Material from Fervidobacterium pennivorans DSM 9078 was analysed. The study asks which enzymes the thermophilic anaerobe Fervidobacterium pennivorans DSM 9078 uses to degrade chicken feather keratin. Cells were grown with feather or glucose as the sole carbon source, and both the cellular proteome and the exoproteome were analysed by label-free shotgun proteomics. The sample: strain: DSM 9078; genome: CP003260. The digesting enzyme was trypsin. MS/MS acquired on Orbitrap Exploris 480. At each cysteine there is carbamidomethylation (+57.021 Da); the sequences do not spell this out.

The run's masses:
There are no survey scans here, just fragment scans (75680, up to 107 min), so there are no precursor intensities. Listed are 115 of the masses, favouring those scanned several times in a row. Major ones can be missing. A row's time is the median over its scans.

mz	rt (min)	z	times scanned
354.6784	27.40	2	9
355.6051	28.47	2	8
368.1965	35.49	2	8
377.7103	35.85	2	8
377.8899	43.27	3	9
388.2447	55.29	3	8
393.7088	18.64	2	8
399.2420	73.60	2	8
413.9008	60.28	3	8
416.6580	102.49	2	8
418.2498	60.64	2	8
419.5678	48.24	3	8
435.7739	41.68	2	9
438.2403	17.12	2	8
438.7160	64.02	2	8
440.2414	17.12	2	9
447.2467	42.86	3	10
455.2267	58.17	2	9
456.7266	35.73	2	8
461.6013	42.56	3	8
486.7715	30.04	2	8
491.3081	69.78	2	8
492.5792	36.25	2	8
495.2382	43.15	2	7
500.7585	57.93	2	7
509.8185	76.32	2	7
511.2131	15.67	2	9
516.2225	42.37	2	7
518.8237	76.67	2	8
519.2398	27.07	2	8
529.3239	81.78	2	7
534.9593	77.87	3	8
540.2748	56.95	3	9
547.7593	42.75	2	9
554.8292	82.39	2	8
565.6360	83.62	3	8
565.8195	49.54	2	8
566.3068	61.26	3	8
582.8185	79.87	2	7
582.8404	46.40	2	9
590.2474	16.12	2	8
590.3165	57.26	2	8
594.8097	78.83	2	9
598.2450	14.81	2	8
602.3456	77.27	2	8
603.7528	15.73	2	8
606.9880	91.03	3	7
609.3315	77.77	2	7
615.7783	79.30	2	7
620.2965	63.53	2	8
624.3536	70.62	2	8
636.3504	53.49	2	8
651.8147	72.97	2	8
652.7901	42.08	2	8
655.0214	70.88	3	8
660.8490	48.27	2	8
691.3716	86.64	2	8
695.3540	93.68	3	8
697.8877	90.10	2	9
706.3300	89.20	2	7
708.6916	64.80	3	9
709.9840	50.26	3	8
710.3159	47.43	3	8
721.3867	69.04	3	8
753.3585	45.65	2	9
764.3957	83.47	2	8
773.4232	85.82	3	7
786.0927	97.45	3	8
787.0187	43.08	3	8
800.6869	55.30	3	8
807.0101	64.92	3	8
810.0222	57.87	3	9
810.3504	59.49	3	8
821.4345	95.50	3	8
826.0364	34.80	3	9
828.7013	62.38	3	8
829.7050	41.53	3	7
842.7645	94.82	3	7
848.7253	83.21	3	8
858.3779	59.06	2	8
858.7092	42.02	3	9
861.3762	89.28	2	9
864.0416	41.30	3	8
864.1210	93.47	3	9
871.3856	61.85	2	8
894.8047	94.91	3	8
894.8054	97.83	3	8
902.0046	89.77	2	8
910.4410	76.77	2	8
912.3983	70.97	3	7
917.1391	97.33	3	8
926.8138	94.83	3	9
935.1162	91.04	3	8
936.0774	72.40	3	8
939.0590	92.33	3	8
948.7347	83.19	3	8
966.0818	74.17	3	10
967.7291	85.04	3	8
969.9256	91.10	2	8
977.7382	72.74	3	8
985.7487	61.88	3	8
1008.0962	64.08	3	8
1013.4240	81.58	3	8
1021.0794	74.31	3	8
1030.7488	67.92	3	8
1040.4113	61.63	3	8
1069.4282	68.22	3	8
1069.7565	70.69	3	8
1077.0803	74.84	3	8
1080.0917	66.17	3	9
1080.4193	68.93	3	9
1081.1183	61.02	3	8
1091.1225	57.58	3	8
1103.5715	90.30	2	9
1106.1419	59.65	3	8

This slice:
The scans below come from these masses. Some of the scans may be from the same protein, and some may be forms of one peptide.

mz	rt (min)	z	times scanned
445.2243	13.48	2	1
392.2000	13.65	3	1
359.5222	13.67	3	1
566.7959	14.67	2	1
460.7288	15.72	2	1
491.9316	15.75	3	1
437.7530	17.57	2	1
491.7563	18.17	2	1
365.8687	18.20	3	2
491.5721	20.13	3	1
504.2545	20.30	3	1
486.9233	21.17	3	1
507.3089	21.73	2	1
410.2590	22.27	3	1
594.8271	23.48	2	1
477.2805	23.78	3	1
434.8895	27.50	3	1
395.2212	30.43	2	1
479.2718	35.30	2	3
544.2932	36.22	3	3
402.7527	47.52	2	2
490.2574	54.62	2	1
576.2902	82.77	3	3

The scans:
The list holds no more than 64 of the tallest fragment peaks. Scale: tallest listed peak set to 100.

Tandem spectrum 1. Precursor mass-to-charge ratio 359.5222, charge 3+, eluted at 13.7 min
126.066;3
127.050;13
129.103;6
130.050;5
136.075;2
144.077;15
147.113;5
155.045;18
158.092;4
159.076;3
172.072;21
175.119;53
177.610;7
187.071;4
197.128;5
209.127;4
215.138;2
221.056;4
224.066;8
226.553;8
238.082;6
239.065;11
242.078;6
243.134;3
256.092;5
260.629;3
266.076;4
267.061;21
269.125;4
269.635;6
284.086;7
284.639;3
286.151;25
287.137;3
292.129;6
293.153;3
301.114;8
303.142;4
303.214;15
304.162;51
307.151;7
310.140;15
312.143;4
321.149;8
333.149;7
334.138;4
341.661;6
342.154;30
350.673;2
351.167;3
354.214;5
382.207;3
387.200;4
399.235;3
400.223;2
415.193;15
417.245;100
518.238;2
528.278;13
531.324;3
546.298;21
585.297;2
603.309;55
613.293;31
Assignments: 158.09 -> y1-NH3, 175.12 -> y1, 269.13 -> b2-NH3, 286.15 -> b2, 303.21 -> y2, 387.20 -> a3, 415.19 -> b3, 531.32 -> y4
Plausible peptides:
1. REEMLDKR, 0.99

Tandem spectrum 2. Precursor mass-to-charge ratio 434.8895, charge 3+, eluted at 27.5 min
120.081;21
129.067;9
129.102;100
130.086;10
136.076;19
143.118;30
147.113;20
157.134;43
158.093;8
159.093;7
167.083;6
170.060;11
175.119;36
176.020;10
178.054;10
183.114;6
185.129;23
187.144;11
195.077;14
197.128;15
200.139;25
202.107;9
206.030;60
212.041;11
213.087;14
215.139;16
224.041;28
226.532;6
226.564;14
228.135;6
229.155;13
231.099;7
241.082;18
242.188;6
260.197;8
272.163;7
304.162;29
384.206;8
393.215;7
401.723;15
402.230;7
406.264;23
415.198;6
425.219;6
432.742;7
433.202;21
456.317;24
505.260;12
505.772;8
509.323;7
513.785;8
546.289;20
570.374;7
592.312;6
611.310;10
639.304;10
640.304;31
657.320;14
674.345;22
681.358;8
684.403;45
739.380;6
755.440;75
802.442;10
Assignments: 158.09 -> y1-NH3, 175.12 -> y1, 231.10 -> a2, 241.08 -> b2-H2O, 304.16 -> y2, 393.22 -> y6-NH3++, 401.72 -> y6++, 415.20 -> y3-H2O, 433.20 -> y3, 513.79 -> y8-H2O++, 546.29 -> y4, 611.31 -> b5-H2O, 657.32 -> y5-NH3, 674.35 -> y5, 802.44 -> y6
Plausible peptides:
1. EEEIKQLEER, 0.99

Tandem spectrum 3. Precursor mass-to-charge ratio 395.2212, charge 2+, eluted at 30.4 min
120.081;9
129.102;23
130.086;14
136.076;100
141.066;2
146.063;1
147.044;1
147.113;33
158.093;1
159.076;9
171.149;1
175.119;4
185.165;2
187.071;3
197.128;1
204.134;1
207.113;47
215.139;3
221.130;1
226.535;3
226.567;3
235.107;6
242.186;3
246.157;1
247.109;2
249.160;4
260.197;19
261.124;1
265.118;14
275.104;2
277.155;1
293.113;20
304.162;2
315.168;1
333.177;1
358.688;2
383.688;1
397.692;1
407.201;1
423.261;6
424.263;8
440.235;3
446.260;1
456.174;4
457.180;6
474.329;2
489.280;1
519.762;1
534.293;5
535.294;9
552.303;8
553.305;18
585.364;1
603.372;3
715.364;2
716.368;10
Assignments: 129.10 -> y1-H2O, 130.09 -> y1-NH3, 147.11 -> y1, 159.08 -> a2, 187.07 -> b2, 242.19 -> y2-H2O, 260.20 -> y2, 474.33 -> y4, 585.36 -> y5-H2O, 603.37 -> y5
Plausible peptides:
1. DAETIIK, 0.90

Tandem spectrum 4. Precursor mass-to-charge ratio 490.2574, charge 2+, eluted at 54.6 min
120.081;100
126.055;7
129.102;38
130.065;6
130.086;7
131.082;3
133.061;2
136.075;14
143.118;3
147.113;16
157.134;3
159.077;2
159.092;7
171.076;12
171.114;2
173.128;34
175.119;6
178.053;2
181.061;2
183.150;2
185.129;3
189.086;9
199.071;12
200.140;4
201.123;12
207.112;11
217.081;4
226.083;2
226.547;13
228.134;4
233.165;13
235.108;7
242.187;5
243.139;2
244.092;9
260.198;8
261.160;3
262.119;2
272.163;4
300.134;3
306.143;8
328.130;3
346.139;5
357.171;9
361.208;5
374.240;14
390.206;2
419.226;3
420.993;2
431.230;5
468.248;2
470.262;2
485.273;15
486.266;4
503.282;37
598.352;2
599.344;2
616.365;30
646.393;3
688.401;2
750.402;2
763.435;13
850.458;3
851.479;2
Assignments: 120.08 -> Imm-F, 129.10 -> y1-H2O, 130.09 -> y1-NH3, 147.11 -> y1, 189.09 -> a2, 199.07 -> b2-H2O, 200.14 -> internal-NL-CO, 207.11 -> internal-SF-CO, 217.08 -> b2, 226.08 -> internal-EN-H2O, 228.13 -> internal-NL, 233.17 -> internal-FI-CO, 235.11 -> internal-SF, 242.19 -> y2-H2O, 243.14 -> y4-H2O++, 244.09 -> internal-EN, 260.20 -> y2, 261.16 -> internal-FI, 346.14 -> b3-H2O, 374.24 -> y3, 470.26 -> internal-IENL, 485.27 -> y4-H2O, 503.28 -> y4, 598.35 -> y5-H2O, 599.34 -> y5-NH3, 616.37 -> y5, 763.44 -> y6, 850.46 -> y7
Plausible peptides:
1. ESFIENLK, 0.99

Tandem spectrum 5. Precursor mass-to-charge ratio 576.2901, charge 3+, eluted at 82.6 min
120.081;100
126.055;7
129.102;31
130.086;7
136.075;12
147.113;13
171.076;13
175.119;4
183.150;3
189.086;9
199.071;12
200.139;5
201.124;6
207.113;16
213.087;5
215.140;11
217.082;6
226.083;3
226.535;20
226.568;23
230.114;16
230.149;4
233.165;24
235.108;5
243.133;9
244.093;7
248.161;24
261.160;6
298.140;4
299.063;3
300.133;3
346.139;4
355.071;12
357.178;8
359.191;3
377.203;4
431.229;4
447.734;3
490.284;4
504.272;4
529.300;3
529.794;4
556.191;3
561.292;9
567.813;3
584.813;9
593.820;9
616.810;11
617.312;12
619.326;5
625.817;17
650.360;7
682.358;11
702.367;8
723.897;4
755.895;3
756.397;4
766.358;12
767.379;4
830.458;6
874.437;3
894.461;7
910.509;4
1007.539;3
Against scan 4, this peptide measures about 747.35 Da heavier. Recurring here: scan 4's b2 and y1. Moved by the same mass: that scan's y2 to 1007.54 (y8 here).
Assignments: 120.08 -> Imm-F, 129.10 -> y1-H2O, 130.09 -> y1-NH3, 147.11 -> y1, 189.09 -> a2, 199.07 -> b2-H2O, 207.11 -> internal-SF-CO, 215.14 -> internal-IE-CO, 217.08 -> b2, 226.08 -> internal-EN-H2O, 230.15 -> y2-H2O, 233.17 -> internal-FI-CO, 235.11 -> internal-SF, 243.13 -> internal-IE, 244.09 -> internal-EN, 248.16 -> y2, 261.16 -> internal-FI, 346.14 -> b3-H2O, 357.18 -> internal-IEN, 359.19 -> y3-H2O, 377.20 -> y3, 447.73 -> y7++, 490.28 -> y4, 504.27 -> y8++, 529.30 -> y9-CH4SO++, 561.29 -> y9++, 593.82 -> y10-CH4SO++, 616.81 -> y10-H2O++, 617.31 -> y10-NH3++, 619.33 -> y5, 625.82 -> y10++, 650.36 -> y11-CH4SO++, 682.36 -> y11++, 702.37 -> y6-CH4SO, 723.90 -> y12-CH4SO++, 755.90 -> y12++, 756.40 -> y12++ M+1, 766.36 -> y6, 830.46 -> y7-CH4SO, 894.46 -> y7, 1007.54 -> y8
Plausible peptides:
1. ESFIENLKM[+15.9949]ELETK, 0.99

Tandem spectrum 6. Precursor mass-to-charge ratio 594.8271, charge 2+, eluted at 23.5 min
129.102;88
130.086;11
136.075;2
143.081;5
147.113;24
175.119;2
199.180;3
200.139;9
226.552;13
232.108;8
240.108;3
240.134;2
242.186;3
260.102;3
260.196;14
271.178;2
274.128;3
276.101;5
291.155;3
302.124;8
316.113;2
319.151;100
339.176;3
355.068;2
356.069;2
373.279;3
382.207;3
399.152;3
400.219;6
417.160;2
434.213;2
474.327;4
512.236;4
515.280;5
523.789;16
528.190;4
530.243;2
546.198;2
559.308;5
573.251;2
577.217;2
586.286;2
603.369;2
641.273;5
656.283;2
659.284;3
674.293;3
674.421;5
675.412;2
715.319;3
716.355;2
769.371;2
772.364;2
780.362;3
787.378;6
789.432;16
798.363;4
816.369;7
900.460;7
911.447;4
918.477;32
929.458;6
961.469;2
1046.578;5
Relative to scan 3, the neutral mass is about 399.21 Da heavier. Shared peaks include that scan's y1, y2, y4 and y5. Shifted by that mass: that scan's b2 to 586.29 (b6 here).
Assignments: 129.10 -> y1-H2O, 130.09 -> y1-NH3, 143.08 -> b2, 147.11 -> y1, 242.19 -> y2-H2O, 260.20 -> y2, 271.18 -> b3, 316.11 -> internal-EDA, 373.28 -> y3, 382.21 -> b4-H2O, 400.22 -> b4, 417.16 -> internal-DAET, 474.33 -> y4, 515.28 -> y9-NH3++, 523.79 -> y9++, 559.31 -> y10++, 586.29 -> b6, 603.37 -> y5, 715.32 -> b7, 789.43 -> y7, 798.36 -> b8-H2O, 816.37 -> b8, 900.46 -> y8-H2O, 911.45 -> b9-H2O, 918.48 -> y8, 929.46 -> b9, 1046.58 -> y9
Plausible peptides:
1. AAKEDAETIIK, 0.99

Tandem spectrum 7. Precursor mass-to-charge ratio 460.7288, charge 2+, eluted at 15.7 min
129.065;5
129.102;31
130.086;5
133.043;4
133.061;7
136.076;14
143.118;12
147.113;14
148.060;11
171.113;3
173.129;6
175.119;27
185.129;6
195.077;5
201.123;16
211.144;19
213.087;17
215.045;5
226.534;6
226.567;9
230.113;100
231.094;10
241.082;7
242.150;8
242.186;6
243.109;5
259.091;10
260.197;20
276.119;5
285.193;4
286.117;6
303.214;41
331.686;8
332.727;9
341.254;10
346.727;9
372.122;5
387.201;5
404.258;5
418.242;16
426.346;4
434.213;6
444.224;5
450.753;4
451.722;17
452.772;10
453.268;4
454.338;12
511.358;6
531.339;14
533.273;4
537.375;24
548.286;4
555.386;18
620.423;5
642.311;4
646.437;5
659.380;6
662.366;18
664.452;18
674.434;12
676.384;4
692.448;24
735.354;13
Compared with scan 1, the neutral mass is about 156.10 Da lighter. The peaks in common include that scan's y1 and y2. Moved by the same mass: that scan's b3 to 259.09 (b2 here).
Assignments: 175.12 -> y1, 241.08 -> b2-H2O, 259.09 -> b2, 303.21 -> y2, 331.69 -> y5++, 372.12 -> b3-H2O, 387.20 -> y6-H2O++, 418.24 -> y3, 451.72 -> p-H2O++, 662.37 -> y5
Plausible peptides:
1. EEMLDKR, 0.85
2. something else, 0.15

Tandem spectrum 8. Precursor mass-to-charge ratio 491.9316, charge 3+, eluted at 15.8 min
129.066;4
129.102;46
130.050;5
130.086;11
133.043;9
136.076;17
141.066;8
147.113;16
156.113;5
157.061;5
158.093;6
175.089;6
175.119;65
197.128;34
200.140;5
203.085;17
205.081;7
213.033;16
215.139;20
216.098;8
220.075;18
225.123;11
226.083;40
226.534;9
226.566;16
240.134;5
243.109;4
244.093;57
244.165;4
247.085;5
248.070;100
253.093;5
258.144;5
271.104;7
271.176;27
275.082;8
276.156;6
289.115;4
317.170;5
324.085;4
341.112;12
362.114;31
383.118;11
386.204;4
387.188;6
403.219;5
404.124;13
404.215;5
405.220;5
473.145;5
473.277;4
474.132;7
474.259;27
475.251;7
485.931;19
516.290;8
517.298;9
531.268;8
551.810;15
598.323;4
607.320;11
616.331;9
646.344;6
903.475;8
Assignments: 129.10 -> y1-H2O, 130.09 -> y1-NH3, 147.11 -> y1, 215.14 -> a2, 225.12 -> b2-H2O, 258.14 -> y2-H2O, 276.16 -> y2, 386.20 -> y3-H2O, 387.19 -> y3-NH3, 404.22 -> y3, 485.93 -> p-H2O+++, 516.29 -> y8++, 517.30 -> y4, 551.81 -> y9++, 607.32 -> y10-H2O++, 616.33 -> y10++, 646.34 -> y5, 903.48 -> y7
Plausible peptides:
1. ELEAKEKEIQEK, 0.99

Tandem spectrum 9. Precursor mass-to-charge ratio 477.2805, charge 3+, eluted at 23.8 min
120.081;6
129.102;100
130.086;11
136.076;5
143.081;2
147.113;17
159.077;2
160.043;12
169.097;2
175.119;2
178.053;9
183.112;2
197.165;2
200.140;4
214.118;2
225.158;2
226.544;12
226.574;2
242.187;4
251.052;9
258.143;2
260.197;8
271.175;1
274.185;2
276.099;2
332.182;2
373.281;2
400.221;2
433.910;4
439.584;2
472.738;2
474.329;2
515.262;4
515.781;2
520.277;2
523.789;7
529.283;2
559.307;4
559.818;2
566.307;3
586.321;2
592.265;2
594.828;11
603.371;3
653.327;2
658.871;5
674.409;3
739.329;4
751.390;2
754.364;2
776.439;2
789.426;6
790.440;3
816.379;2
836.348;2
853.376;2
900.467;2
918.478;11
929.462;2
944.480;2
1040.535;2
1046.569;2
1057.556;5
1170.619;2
Relative to scan 6, the neutral mass is about 241.18 Da heavier. Shared peaks include scan 6's y2, y3, y4, y5, y8, y9, y9++ and y10++. Moved by the same mass: that scan's b8 to 1057.56 (b10 here).
Assignments: 129.10 -> y1-H2O, 130.09 -> y1-NH3, 147.11 -> y1, 225.16 -> b2-NH3, 242.19 -> b2, 260.20 -> y2, 271.18 -> internal-KAA, 373.28 -> y3, 400.22 -> internal-AAKE, 439.58 -> y12+++, 474.33 -> y4, 520.28 -> b10-H2O++, 523.79 -> y9++, 529.28 -> b10++, 559.31 -> y10++, 594.83 -> y11++, 603.37 -> y5, 658.87 -> y12++, 674.41 -> y6, 900.47 -> y8-H2O, 918.48 -> y8, 1040.54 -> b10-NH3, 1046.57 -> y9, 1057.56 -> b10
Plausible peptides:
1. LKAAKEDAETIIK, 0.99

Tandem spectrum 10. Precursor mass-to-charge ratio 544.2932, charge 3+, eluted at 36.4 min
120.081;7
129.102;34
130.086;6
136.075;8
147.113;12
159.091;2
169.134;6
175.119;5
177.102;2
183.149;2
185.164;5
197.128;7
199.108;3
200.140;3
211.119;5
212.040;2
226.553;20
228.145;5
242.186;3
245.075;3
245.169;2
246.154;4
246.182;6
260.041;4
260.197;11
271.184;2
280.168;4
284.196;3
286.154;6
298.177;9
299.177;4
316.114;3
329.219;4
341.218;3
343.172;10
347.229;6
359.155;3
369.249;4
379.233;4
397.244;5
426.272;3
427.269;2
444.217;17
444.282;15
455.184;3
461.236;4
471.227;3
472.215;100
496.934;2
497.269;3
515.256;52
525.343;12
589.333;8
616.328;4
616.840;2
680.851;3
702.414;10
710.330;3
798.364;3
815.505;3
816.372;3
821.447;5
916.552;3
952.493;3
Relative to scan 6, this peptide measures about 442.22 Da heavier. Shared peaks include that scan's b8 and y1. Moved by the same mass: that scan's y2 to 702.41 (y6 here), y3 to 815.51 (y7 here), y4 to 916.55 (y8 here).
Assignments: 129.10 -> y1-H2O, 130.09 -> y1-NH3, 147.11 -> y1, 316.11 -> internal-EDA, 427.27 -> internal-IKNA, 461.24 -> y4, 496.93 -> y13+++, 497.27 -> y13+++ M+1, 589.33 -> y5, 616.33 -> y11++, 680.85 -> y12++, 702.41 -> y6, 798.36 -> b8-H2O, 815.51 -> y7, 816.37 -> b8, 916.55 -> y8
Plausible peptides:
1. AAKEDAETIIKNAEK, 0.99

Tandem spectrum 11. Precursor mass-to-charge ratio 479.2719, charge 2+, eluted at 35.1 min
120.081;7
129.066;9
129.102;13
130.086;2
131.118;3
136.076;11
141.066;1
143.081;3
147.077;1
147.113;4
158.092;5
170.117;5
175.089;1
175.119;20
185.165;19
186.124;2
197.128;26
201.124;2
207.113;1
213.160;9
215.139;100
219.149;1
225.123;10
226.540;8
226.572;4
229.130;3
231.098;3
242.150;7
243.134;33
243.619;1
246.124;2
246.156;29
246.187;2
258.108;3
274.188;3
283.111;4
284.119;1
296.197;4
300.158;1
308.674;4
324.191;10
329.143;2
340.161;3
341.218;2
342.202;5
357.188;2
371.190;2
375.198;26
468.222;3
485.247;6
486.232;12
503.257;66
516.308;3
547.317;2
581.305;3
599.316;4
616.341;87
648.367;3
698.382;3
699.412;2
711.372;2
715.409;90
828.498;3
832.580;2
Assignments: 158.09 -> y1-NH3, 175.12 -> y1, 185.17 -> internal-IV-CO, 213.16 -> internal-IV, 215.14 -> a2, 225.12 -> b2-H2O, 229.13 -> y2-NH3, 242.15 -> internal-LQ, 243.13 -> b2, 243.62 -> y4-NH3++, 246.16 -> y2, 258.11 -> internal-QE, 300.16 -> y5-NH3++, 308.67 -> y5++, 324.19 -> b3-H2O, 329.14 -> internal-QEA, 341.22 -> internal-VLQ, 342.20 -> b3, 357.19 -> y3-H2O, 371.19 -> internal-LQE, 375.20 -> y3, 485.25 -> y4-H2O, 486.23 -> y4-NH3, 503.26 -> y4, 599.32 -> y5-NH3, 616.34 -> y5, 698.38 -> y6-NH3, 715.41 -> y6, 828.50 -> y7
Plausible peptides:
1. EIVLQEAR, 0.99

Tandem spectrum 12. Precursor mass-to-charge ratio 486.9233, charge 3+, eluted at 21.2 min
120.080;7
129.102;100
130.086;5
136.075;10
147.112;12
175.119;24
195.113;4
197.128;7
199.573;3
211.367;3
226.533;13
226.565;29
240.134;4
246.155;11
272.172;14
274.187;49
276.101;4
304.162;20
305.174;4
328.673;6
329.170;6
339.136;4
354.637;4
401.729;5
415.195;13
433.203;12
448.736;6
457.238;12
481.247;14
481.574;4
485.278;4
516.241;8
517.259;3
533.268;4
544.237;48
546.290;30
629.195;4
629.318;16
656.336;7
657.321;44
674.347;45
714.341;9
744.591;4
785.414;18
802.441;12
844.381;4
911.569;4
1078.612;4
Relative to scan 2, the neutral mass is about 156.10 Da heavier. Shared peaks include scan 2's y1, y2, y3, y4, y5, y6 and y6++.
Assignments: 175.12 -> y1, 304.16 -> y2, 328.67 -> y5-H2O++, 401.73 -> y6++, 415.20 -> b3, 433.20 -> y3, 457.24 -> b7++, 481.25 -> p-NH3+++, 516.24 -> a4, 544.24 -> b4, 546.29 -> y4, 656.34 -> y5-H2O, 657.32 -> b5, 674.35 -> y5, 785.41 -> b6, 802.44 -> y6
Plausible peptides:
1. REEEIKQLEER, 0.99

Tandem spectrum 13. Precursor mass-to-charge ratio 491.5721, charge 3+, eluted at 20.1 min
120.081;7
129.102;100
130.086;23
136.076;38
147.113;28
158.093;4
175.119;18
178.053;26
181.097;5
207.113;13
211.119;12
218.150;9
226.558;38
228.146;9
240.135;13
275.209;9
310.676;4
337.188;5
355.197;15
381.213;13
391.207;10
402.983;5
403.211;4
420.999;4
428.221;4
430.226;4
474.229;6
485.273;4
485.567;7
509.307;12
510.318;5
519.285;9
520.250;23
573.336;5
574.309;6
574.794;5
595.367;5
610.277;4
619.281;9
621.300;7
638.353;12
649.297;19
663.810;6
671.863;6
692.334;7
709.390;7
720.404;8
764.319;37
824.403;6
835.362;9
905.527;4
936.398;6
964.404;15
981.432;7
Assignments: 129.10 -> y1-H2O, 130.09 -> y1-NH3, 136.08 -> Imm-Y, 147.11 -> y1, 211.12 -> b2-NH3, 218.15 -> y2, 228.15 -> b2, 310.68 -> y5-H2O++, 355.20 -> y6++, 381.21 -> y3, 391.21 -> b3, 485.57 -> p-H2O+++, 509.31 -> y4, 520.25 -> b4, 619.28 -> b10-H2O++, 621.30 -> a5, 638.35 -> y5, 649.30 -> b5, 663.81 -> b11++, 692.33 -> y11-H2O++, 709.39 -> y6, 764.32 -> b6, 824.40 -> y7, 835.36 -> b7, 964.40 -> b8
Plausible peptides:
1. ARYEEDAEKYAK, 0.99

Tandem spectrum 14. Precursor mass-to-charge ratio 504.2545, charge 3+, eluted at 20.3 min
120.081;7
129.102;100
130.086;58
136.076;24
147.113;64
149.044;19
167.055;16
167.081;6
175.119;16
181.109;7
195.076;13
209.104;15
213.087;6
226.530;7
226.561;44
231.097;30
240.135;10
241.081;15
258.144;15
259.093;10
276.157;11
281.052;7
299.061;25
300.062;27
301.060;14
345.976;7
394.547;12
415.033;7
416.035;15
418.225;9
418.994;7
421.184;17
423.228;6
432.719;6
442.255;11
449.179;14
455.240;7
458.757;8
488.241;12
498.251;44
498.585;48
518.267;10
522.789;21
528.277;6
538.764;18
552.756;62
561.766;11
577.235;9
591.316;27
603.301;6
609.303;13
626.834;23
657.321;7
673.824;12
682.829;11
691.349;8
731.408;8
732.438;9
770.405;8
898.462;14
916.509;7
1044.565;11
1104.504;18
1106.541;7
Assignments: 129.10 -> y1-H2O, 130.09 -> y1-NH3, 147.11 -> y1, 181.11 -> internal-AH-CO, 209.10 -> internal-AH, 231.10 -> a2, 241.08 -> b2-H2O, 258.14 -> y2-H2O, 259.09 -> b2, 276.16 -> y2, 394.55 -> y9+++, 418.23 -> y10+++, 432.72 -> b7++, 449.18 -> b4-H2O, 458.76 -> y7++, 488.24 -> b8-H2O++, 498.25 -> p-H2O+++, 498.59 -> p-NH3+++, 522.79 -> y8++, 528.28 -> internal-IREE, 552.76 -> b9-H2O++, 561.77 -> b9++, 577.24 -> b5-H2O, 591.32 -> y9++, 609.30 -> b10-H2O++, 626.83 -> y10++, 673.82 -> b11-H2O++, 682.83 -> b11++, 691.35 -> y11++, 916.51 -> y7, 1044.57 -> y8, 1104.50 -> b9-H2O
Plausible peptides:
1. EEAHQIREEIEK, 0.99

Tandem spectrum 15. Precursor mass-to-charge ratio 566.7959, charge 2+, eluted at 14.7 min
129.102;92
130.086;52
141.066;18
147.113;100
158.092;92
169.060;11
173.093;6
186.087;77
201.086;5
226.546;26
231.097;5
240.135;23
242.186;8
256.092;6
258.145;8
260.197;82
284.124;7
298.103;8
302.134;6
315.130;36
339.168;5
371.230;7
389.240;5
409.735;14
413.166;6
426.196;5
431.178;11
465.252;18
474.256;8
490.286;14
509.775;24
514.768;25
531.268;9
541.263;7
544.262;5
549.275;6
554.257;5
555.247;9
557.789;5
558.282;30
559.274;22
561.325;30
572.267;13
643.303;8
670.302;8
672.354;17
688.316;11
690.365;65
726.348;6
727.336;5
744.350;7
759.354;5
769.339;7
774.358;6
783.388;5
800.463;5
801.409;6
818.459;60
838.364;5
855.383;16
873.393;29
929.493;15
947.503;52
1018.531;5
Assignments: 129.10 -> y1-H2O, 130.09 -> y1-NH3, 147.11 -> y1, 158.09 -> a2, 169.06 -> b2-NH3, 173.09 -> internal-AT, 186.09 -> b2, 201.09 -> internal-AE, 231.10 -> internal-TE, 240.14 -> internal-EK-H2O, 242.19 -> y2-H2O, 258.15 -> internal-EK, 260.20 -> y2, 284.12 -> internal-EAT-H2O, 298.10 -> b3-NH3, 302.13 -> internal-EAT, 315.13 -> b3, 371.23 -> y3-H2O, 389.24 -> y3, 409.74 -> y7++, 426.20 -> b4-NH3, 431.18 -> internal-EATE, 465.25 -> y8-H2O++, 474.26 -> y8++, 490.29 -> y4, 509.78 -> y9++, 554.26 -> b5-H2O, 555.25 -> b5-NH3, 557.79 -> p-H2O++, 558.28 -> p-NH3++, 561.33 -> y5, 572.27 -> b5, 643.30 -> b6, 672.35 -> y6-H2O, 690.37 -> y6, 726.35 -> b7-H2O, 744.35 -> b7, 818.46 -> y7, 855.38 -> b8-H2O, 873.39 -> b8, 929.49 -> y8-H2O, 947.50 -> y8
Plausible peptides:
1. NAEKEATEIK, 0.99

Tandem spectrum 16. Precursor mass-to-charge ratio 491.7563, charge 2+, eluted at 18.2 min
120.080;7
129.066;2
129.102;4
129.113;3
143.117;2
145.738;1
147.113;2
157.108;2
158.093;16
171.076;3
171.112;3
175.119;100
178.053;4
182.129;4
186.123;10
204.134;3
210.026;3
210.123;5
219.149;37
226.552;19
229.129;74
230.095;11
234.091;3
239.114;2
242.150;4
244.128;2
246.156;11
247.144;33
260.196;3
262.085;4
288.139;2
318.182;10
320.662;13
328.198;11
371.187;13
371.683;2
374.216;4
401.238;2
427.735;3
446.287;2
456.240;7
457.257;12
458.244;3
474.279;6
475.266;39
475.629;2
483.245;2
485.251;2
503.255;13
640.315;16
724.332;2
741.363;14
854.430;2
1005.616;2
Assignments: 129.07 -> b2, 129.11 -> Imm-R, 143.12 -> internal-GL-CO, 157.11 -> y1-H2O, 158.09 -> y1-NH3, 171.11 -> internal-GL, 175.12 -> y1, 229.13 -> y2-NH3, 239.11 -> internal-TH, 242.15 -> b3, 246.16 -> y2, 320.66 -> y5++, 371.19 -> y6++, 374.22 -> y3, 456.24 -> y8++, 483.25 -> p-NH3++, 485.25 -> y4-H2O, 503.26 -> y4, 640.32 -> y5, 724.33 -> y6-NH3, 741.36 -> y6
Plausible peptides:
1. AGLTHEQAR, 0.99

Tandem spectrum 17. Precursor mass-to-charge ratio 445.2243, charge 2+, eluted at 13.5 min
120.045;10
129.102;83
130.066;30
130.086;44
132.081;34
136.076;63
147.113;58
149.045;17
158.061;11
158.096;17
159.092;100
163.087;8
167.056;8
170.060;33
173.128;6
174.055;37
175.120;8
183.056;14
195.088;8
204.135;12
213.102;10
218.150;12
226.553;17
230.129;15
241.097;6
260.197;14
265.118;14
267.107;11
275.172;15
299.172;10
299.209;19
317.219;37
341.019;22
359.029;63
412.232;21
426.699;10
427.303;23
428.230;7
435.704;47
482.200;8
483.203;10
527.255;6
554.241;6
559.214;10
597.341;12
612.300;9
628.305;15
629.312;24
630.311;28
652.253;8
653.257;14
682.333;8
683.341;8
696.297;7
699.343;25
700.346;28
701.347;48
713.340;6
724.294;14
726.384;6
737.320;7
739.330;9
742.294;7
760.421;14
Assignments: 129.10 -> y1-H2O, 130.09 -> y1-NH3, 136.08 -> Imm-Y, 147.11 -> y1, 218.15 -> y2, 265.12 -> a2, 299.17 -> y5++, 559.21 -> b4, 597.34 -> y5, 726.38 -> y6
Plausible peptides:
1. YEHEIAK, 0.99

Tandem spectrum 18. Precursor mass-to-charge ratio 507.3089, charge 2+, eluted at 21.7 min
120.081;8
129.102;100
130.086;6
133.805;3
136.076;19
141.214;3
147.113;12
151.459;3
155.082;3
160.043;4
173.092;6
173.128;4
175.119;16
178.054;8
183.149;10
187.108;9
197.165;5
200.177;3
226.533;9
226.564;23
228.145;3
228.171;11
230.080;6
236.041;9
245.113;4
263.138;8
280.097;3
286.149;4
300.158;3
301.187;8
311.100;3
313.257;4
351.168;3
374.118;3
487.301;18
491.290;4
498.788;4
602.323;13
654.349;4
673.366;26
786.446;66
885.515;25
Assignments: 175.12 -> y1, 200.18 -> a2, 228.17 -> b2, 286.15 -> y2-NH3, 300.16 -> internal-IAD, 313.26 -> a3, 487.30 -> y4, 498.79 -> p-NH3++, 602.32 -> y5, 673.37 -> y6, 786.45 -> y7, 885.52 -> y8
Plausible peptides:
1. KVIADAIQR, 0.99

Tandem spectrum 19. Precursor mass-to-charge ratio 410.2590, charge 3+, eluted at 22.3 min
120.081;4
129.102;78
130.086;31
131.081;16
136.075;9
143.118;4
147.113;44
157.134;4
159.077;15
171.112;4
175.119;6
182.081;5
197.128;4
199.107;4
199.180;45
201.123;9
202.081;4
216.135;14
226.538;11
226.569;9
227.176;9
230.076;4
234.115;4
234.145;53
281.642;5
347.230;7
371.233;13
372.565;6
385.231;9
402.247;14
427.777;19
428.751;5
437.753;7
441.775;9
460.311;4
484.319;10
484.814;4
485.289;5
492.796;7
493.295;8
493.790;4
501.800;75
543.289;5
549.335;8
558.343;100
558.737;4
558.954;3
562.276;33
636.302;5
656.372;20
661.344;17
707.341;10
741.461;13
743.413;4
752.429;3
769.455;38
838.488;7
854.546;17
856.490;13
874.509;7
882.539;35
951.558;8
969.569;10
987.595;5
Assignments: 129.10 -> y1-H2O, 130.09 -> y1-NH3, 147.11 -> y1, 199.18 -> a2, 201.12 -> internal-LS, 216.14 -> y2-H2O, 227.18 -> b2, 234.15 -> y2, 347.23 -> y3, 372.57 -> y9+++, 385.23 -> b6++, 428.75 -> y7-H2O++, 437.75 -> y7++, 441.78 -> b7++, 460.31 -> y4, 492.80 -> y8-H2O++, 493.30 -> y8-H2O++ M+1, 501.80 -> y8++, 543.29 -> internal-KREE, 549.34 -> y9-H2O++, 558.34 -> y9++, 741.46 -> a6, 752.43 -> b6-NH3, 769.46 -> b6, 854.55 -> a7, 856.49 -> y7-H2O, 882.54 -> b7
Plausible peptides:
1. ILKREELLSK, 0.99

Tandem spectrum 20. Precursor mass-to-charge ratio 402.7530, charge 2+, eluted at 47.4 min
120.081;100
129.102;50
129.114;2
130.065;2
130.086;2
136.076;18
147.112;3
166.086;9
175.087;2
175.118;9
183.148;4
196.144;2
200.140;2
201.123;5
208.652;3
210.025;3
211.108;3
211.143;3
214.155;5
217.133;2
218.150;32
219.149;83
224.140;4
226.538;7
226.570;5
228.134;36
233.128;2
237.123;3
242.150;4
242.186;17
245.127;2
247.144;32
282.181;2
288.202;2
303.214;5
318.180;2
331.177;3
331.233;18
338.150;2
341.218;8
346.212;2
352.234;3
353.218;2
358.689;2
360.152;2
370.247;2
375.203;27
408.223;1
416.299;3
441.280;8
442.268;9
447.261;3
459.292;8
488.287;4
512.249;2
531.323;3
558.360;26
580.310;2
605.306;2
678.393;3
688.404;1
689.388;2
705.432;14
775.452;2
Assignments: 120.08 -> Imm-F, 200.14 -> y2-H2O, 201.12 -> y2-NH3, 214.16 -> internal-QI-CO, 218.15 -> y2, 219.15 -> a2, 228.13 -> internal-VQ, 242.15 -> internal-QI, 242.19 -> internal-IK, 247.14 -> b2, 331.23 -> y3, 341.22 -> internal-VQI, 346.21 -> b3, 353.22 -> y6++, 370.25 -> internal-QIK, 375.20 -> internal-FVQ, 441.28 -> y4-H2O, 442.27 -> y4-NH3, 459.29 -> y4, 488.29 -> internal-FVQI, 558.36 -> y5, 688.40 -> y6-NH3, 705.43 -> y6
Plausible peptides:
1. VFVQIKA, 0.99

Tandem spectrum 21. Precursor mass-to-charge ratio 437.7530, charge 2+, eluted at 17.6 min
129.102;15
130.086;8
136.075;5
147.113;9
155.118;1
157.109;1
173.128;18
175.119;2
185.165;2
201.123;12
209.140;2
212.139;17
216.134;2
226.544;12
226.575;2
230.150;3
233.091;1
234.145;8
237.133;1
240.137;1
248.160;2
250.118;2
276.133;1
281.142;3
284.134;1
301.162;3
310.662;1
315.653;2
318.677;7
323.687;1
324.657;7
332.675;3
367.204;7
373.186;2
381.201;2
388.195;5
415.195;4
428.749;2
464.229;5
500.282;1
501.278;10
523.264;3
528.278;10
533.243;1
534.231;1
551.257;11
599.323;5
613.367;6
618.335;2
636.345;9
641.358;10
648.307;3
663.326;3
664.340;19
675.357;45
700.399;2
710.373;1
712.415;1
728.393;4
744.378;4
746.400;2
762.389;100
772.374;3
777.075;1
Against scan 19, this peptide measures about 354.26 Da lighter. Recurring here: that scan's y1 and y2. Shifted by that mass: scan 19's b6 to 415.20 (b3 here), b7 to 528.28 (b4 here).
Assignments: 129.10 -> y1-H2O, 130.09 -> y1-NH3, 147.11 -> y1, 216.13 -> y2-H2O, 234.15 -> y2, 415.20 -> b3, 428.75 -> p-H2O++, 500.28 -> a4, 528.28 -> b4, 613.37 -> a5, 641.36 -> b5, 700.40 -> a6, 710.37 -> b6-H2O, 728.39 -> b6
Plausible peptides:
1. REELLSK, 0.65
2. REELISK, 0.20
3. something else, 0.15
I/L variants: identical fragment masses.

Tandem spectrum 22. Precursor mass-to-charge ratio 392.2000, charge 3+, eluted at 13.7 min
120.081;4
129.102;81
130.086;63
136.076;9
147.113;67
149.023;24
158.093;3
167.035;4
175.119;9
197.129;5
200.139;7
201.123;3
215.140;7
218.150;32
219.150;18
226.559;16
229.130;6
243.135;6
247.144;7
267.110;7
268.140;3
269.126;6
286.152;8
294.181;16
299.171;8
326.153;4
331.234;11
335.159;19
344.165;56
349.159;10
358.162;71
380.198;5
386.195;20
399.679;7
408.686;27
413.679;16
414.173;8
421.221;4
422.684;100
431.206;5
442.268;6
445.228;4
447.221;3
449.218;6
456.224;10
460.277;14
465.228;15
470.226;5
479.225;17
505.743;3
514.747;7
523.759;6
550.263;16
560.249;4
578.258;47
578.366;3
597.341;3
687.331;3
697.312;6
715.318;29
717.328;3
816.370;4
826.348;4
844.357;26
Relative to scan 17, this peptide measures about 285.14 Da heavier. Shared peaks include scan 17's y1, y2, y5 and y5++. Moved by the same mass: scan 17's b4 to 844.36 (b6 here).
Assignments: 129.10 -> y1-H2O, 130.09 -> y1-NH3, 136.08 -> Imm-Y, 147.11 -> y1, 200.14 -> y2-H2O, 201.12 -> y2-NH3, 215.14 -> internal-EI-CO, 218.15 -> y2, 243.14 -> internal-EI, 267.11 -> internal-EH, 268.14 -> b2-H2O, 269.13 -> b2-NH3, 286.15 -> b2, 299.17 -> y5++, 331.23 -> y3, 349.16 -> b5-H2O++, 358.16 -> b5++, 386.20 -> p-H2O+++, 413.68 -> b6-H2O++, 414.17 -> b6-NH3++, 421.22 -> a3, 422.68 -> b6++, 431.21 -> b3-H2O, 442.27 -> y4-H2O, 445.23 -> y7++, 449.22 -> b3, 460.28 -> y4, 479.23 -> b7++, 505.74 -> b8-H2O++, 514.75 -> b8++, 550.26 -> a4, 560.25 -> b4-H2O, 578.26 -> b4, 597.34 -> y5, 697.31 -> b5-H2O, 715.32 -> b5, 816.37 -> a6, 826.35 -> b6-H2O, 844.36 -> b6
Plausible peptides:
1. ERYEHEIAK, 0.99

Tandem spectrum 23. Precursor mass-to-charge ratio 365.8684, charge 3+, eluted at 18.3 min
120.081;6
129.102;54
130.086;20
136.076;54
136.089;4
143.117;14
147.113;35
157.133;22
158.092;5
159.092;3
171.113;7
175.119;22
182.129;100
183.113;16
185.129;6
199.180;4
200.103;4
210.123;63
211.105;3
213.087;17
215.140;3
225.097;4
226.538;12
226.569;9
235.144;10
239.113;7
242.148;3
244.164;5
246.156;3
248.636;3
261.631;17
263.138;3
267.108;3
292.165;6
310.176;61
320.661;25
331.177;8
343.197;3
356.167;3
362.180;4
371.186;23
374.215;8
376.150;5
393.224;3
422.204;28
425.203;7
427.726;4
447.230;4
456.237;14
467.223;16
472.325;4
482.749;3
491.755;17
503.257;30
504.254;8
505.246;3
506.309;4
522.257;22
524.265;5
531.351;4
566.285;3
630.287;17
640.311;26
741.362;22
Against scan 16, this peptide measures about 113.09 Da heavier. Shared peaks include that scan's y2, y3, y4, y5, y5++, y6, y6++ and y8++. Moved by the same mass: scan 16's b2 to 242.15 (b3 here).
Assignments: 157.13 -> a2, 158.09 -> y1-NH3, 175.12 -> y1, 185.13 -> b2, 242.15 -> b3, 246.16 -> y2, 320.66 -> y5++, 343.20 -> internal-AGLT, 362.18 -> y6-H2O++, 371.19 -> y6++, 374.22 -> y3, 427.73 -> y7++, 447.23 -> y8-H2O++, 456.24 -> y8++, 482.75 -> y9-H2O++, 491.76 -> y9++, 503.26 -> y4, 640.31 -> y5, 741.36 -> y6
Plausible peptides:
1. LAGLTHEQAR, 0.99

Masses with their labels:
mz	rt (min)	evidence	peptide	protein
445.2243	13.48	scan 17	YEHEIAK	rny
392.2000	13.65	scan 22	ERYEHEIAK	rny
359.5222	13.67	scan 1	REEMLDKR	rny
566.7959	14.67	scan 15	NAEKEATEIK	rny
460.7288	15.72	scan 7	EEMLDKR	rny
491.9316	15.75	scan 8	ELEAKEKEIQEK	rny
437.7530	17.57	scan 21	REELLSK (uncertain)	rny, if the peptide is right
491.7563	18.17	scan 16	AGLTHEQAR	rny
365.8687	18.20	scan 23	LAGLTHEQAR	rny
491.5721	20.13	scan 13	ARYEEDAEKYAK	rny
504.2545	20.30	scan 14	EEAHQIREEIEK	rny
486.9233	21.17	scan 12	REEEIKQLEER	rny
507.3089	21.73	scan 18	KVIADAIQR	rny
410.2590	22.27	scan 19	ILKREELLSK	rny
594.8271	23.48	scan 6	AAKEDAETIIK	rny
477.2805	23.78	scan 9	LKAAKEDAETIIK	rny
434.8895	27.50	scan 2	EEEIKQLEER	rny
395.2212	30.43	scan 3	DAETIIK	rny
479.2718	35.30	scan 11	EIVLQEAR	rny
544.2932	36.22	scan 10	AAKEDAETIIKNAEK	rny
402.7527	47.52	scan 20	VFVQIKA	rny
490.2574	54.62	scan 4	ESFIENLK	rny
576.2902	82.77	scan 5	ESFIENLKM[+15.9949]ELETK	rny

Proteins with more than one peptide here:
- Scans 1, 2, 3, 4, 5, 6, 7, 8, 9, 10, 11, 12, 13, 14, 15, 16, 17, 18, 19, 20, 22 and 23: 22 peptides of Ribonuclease Y (rny, H9UDW2). These scans cover residues 37-59, 68-79, 84-126, 129-140 and 144-197 of its 517 residues. Scan 21 may belong here too.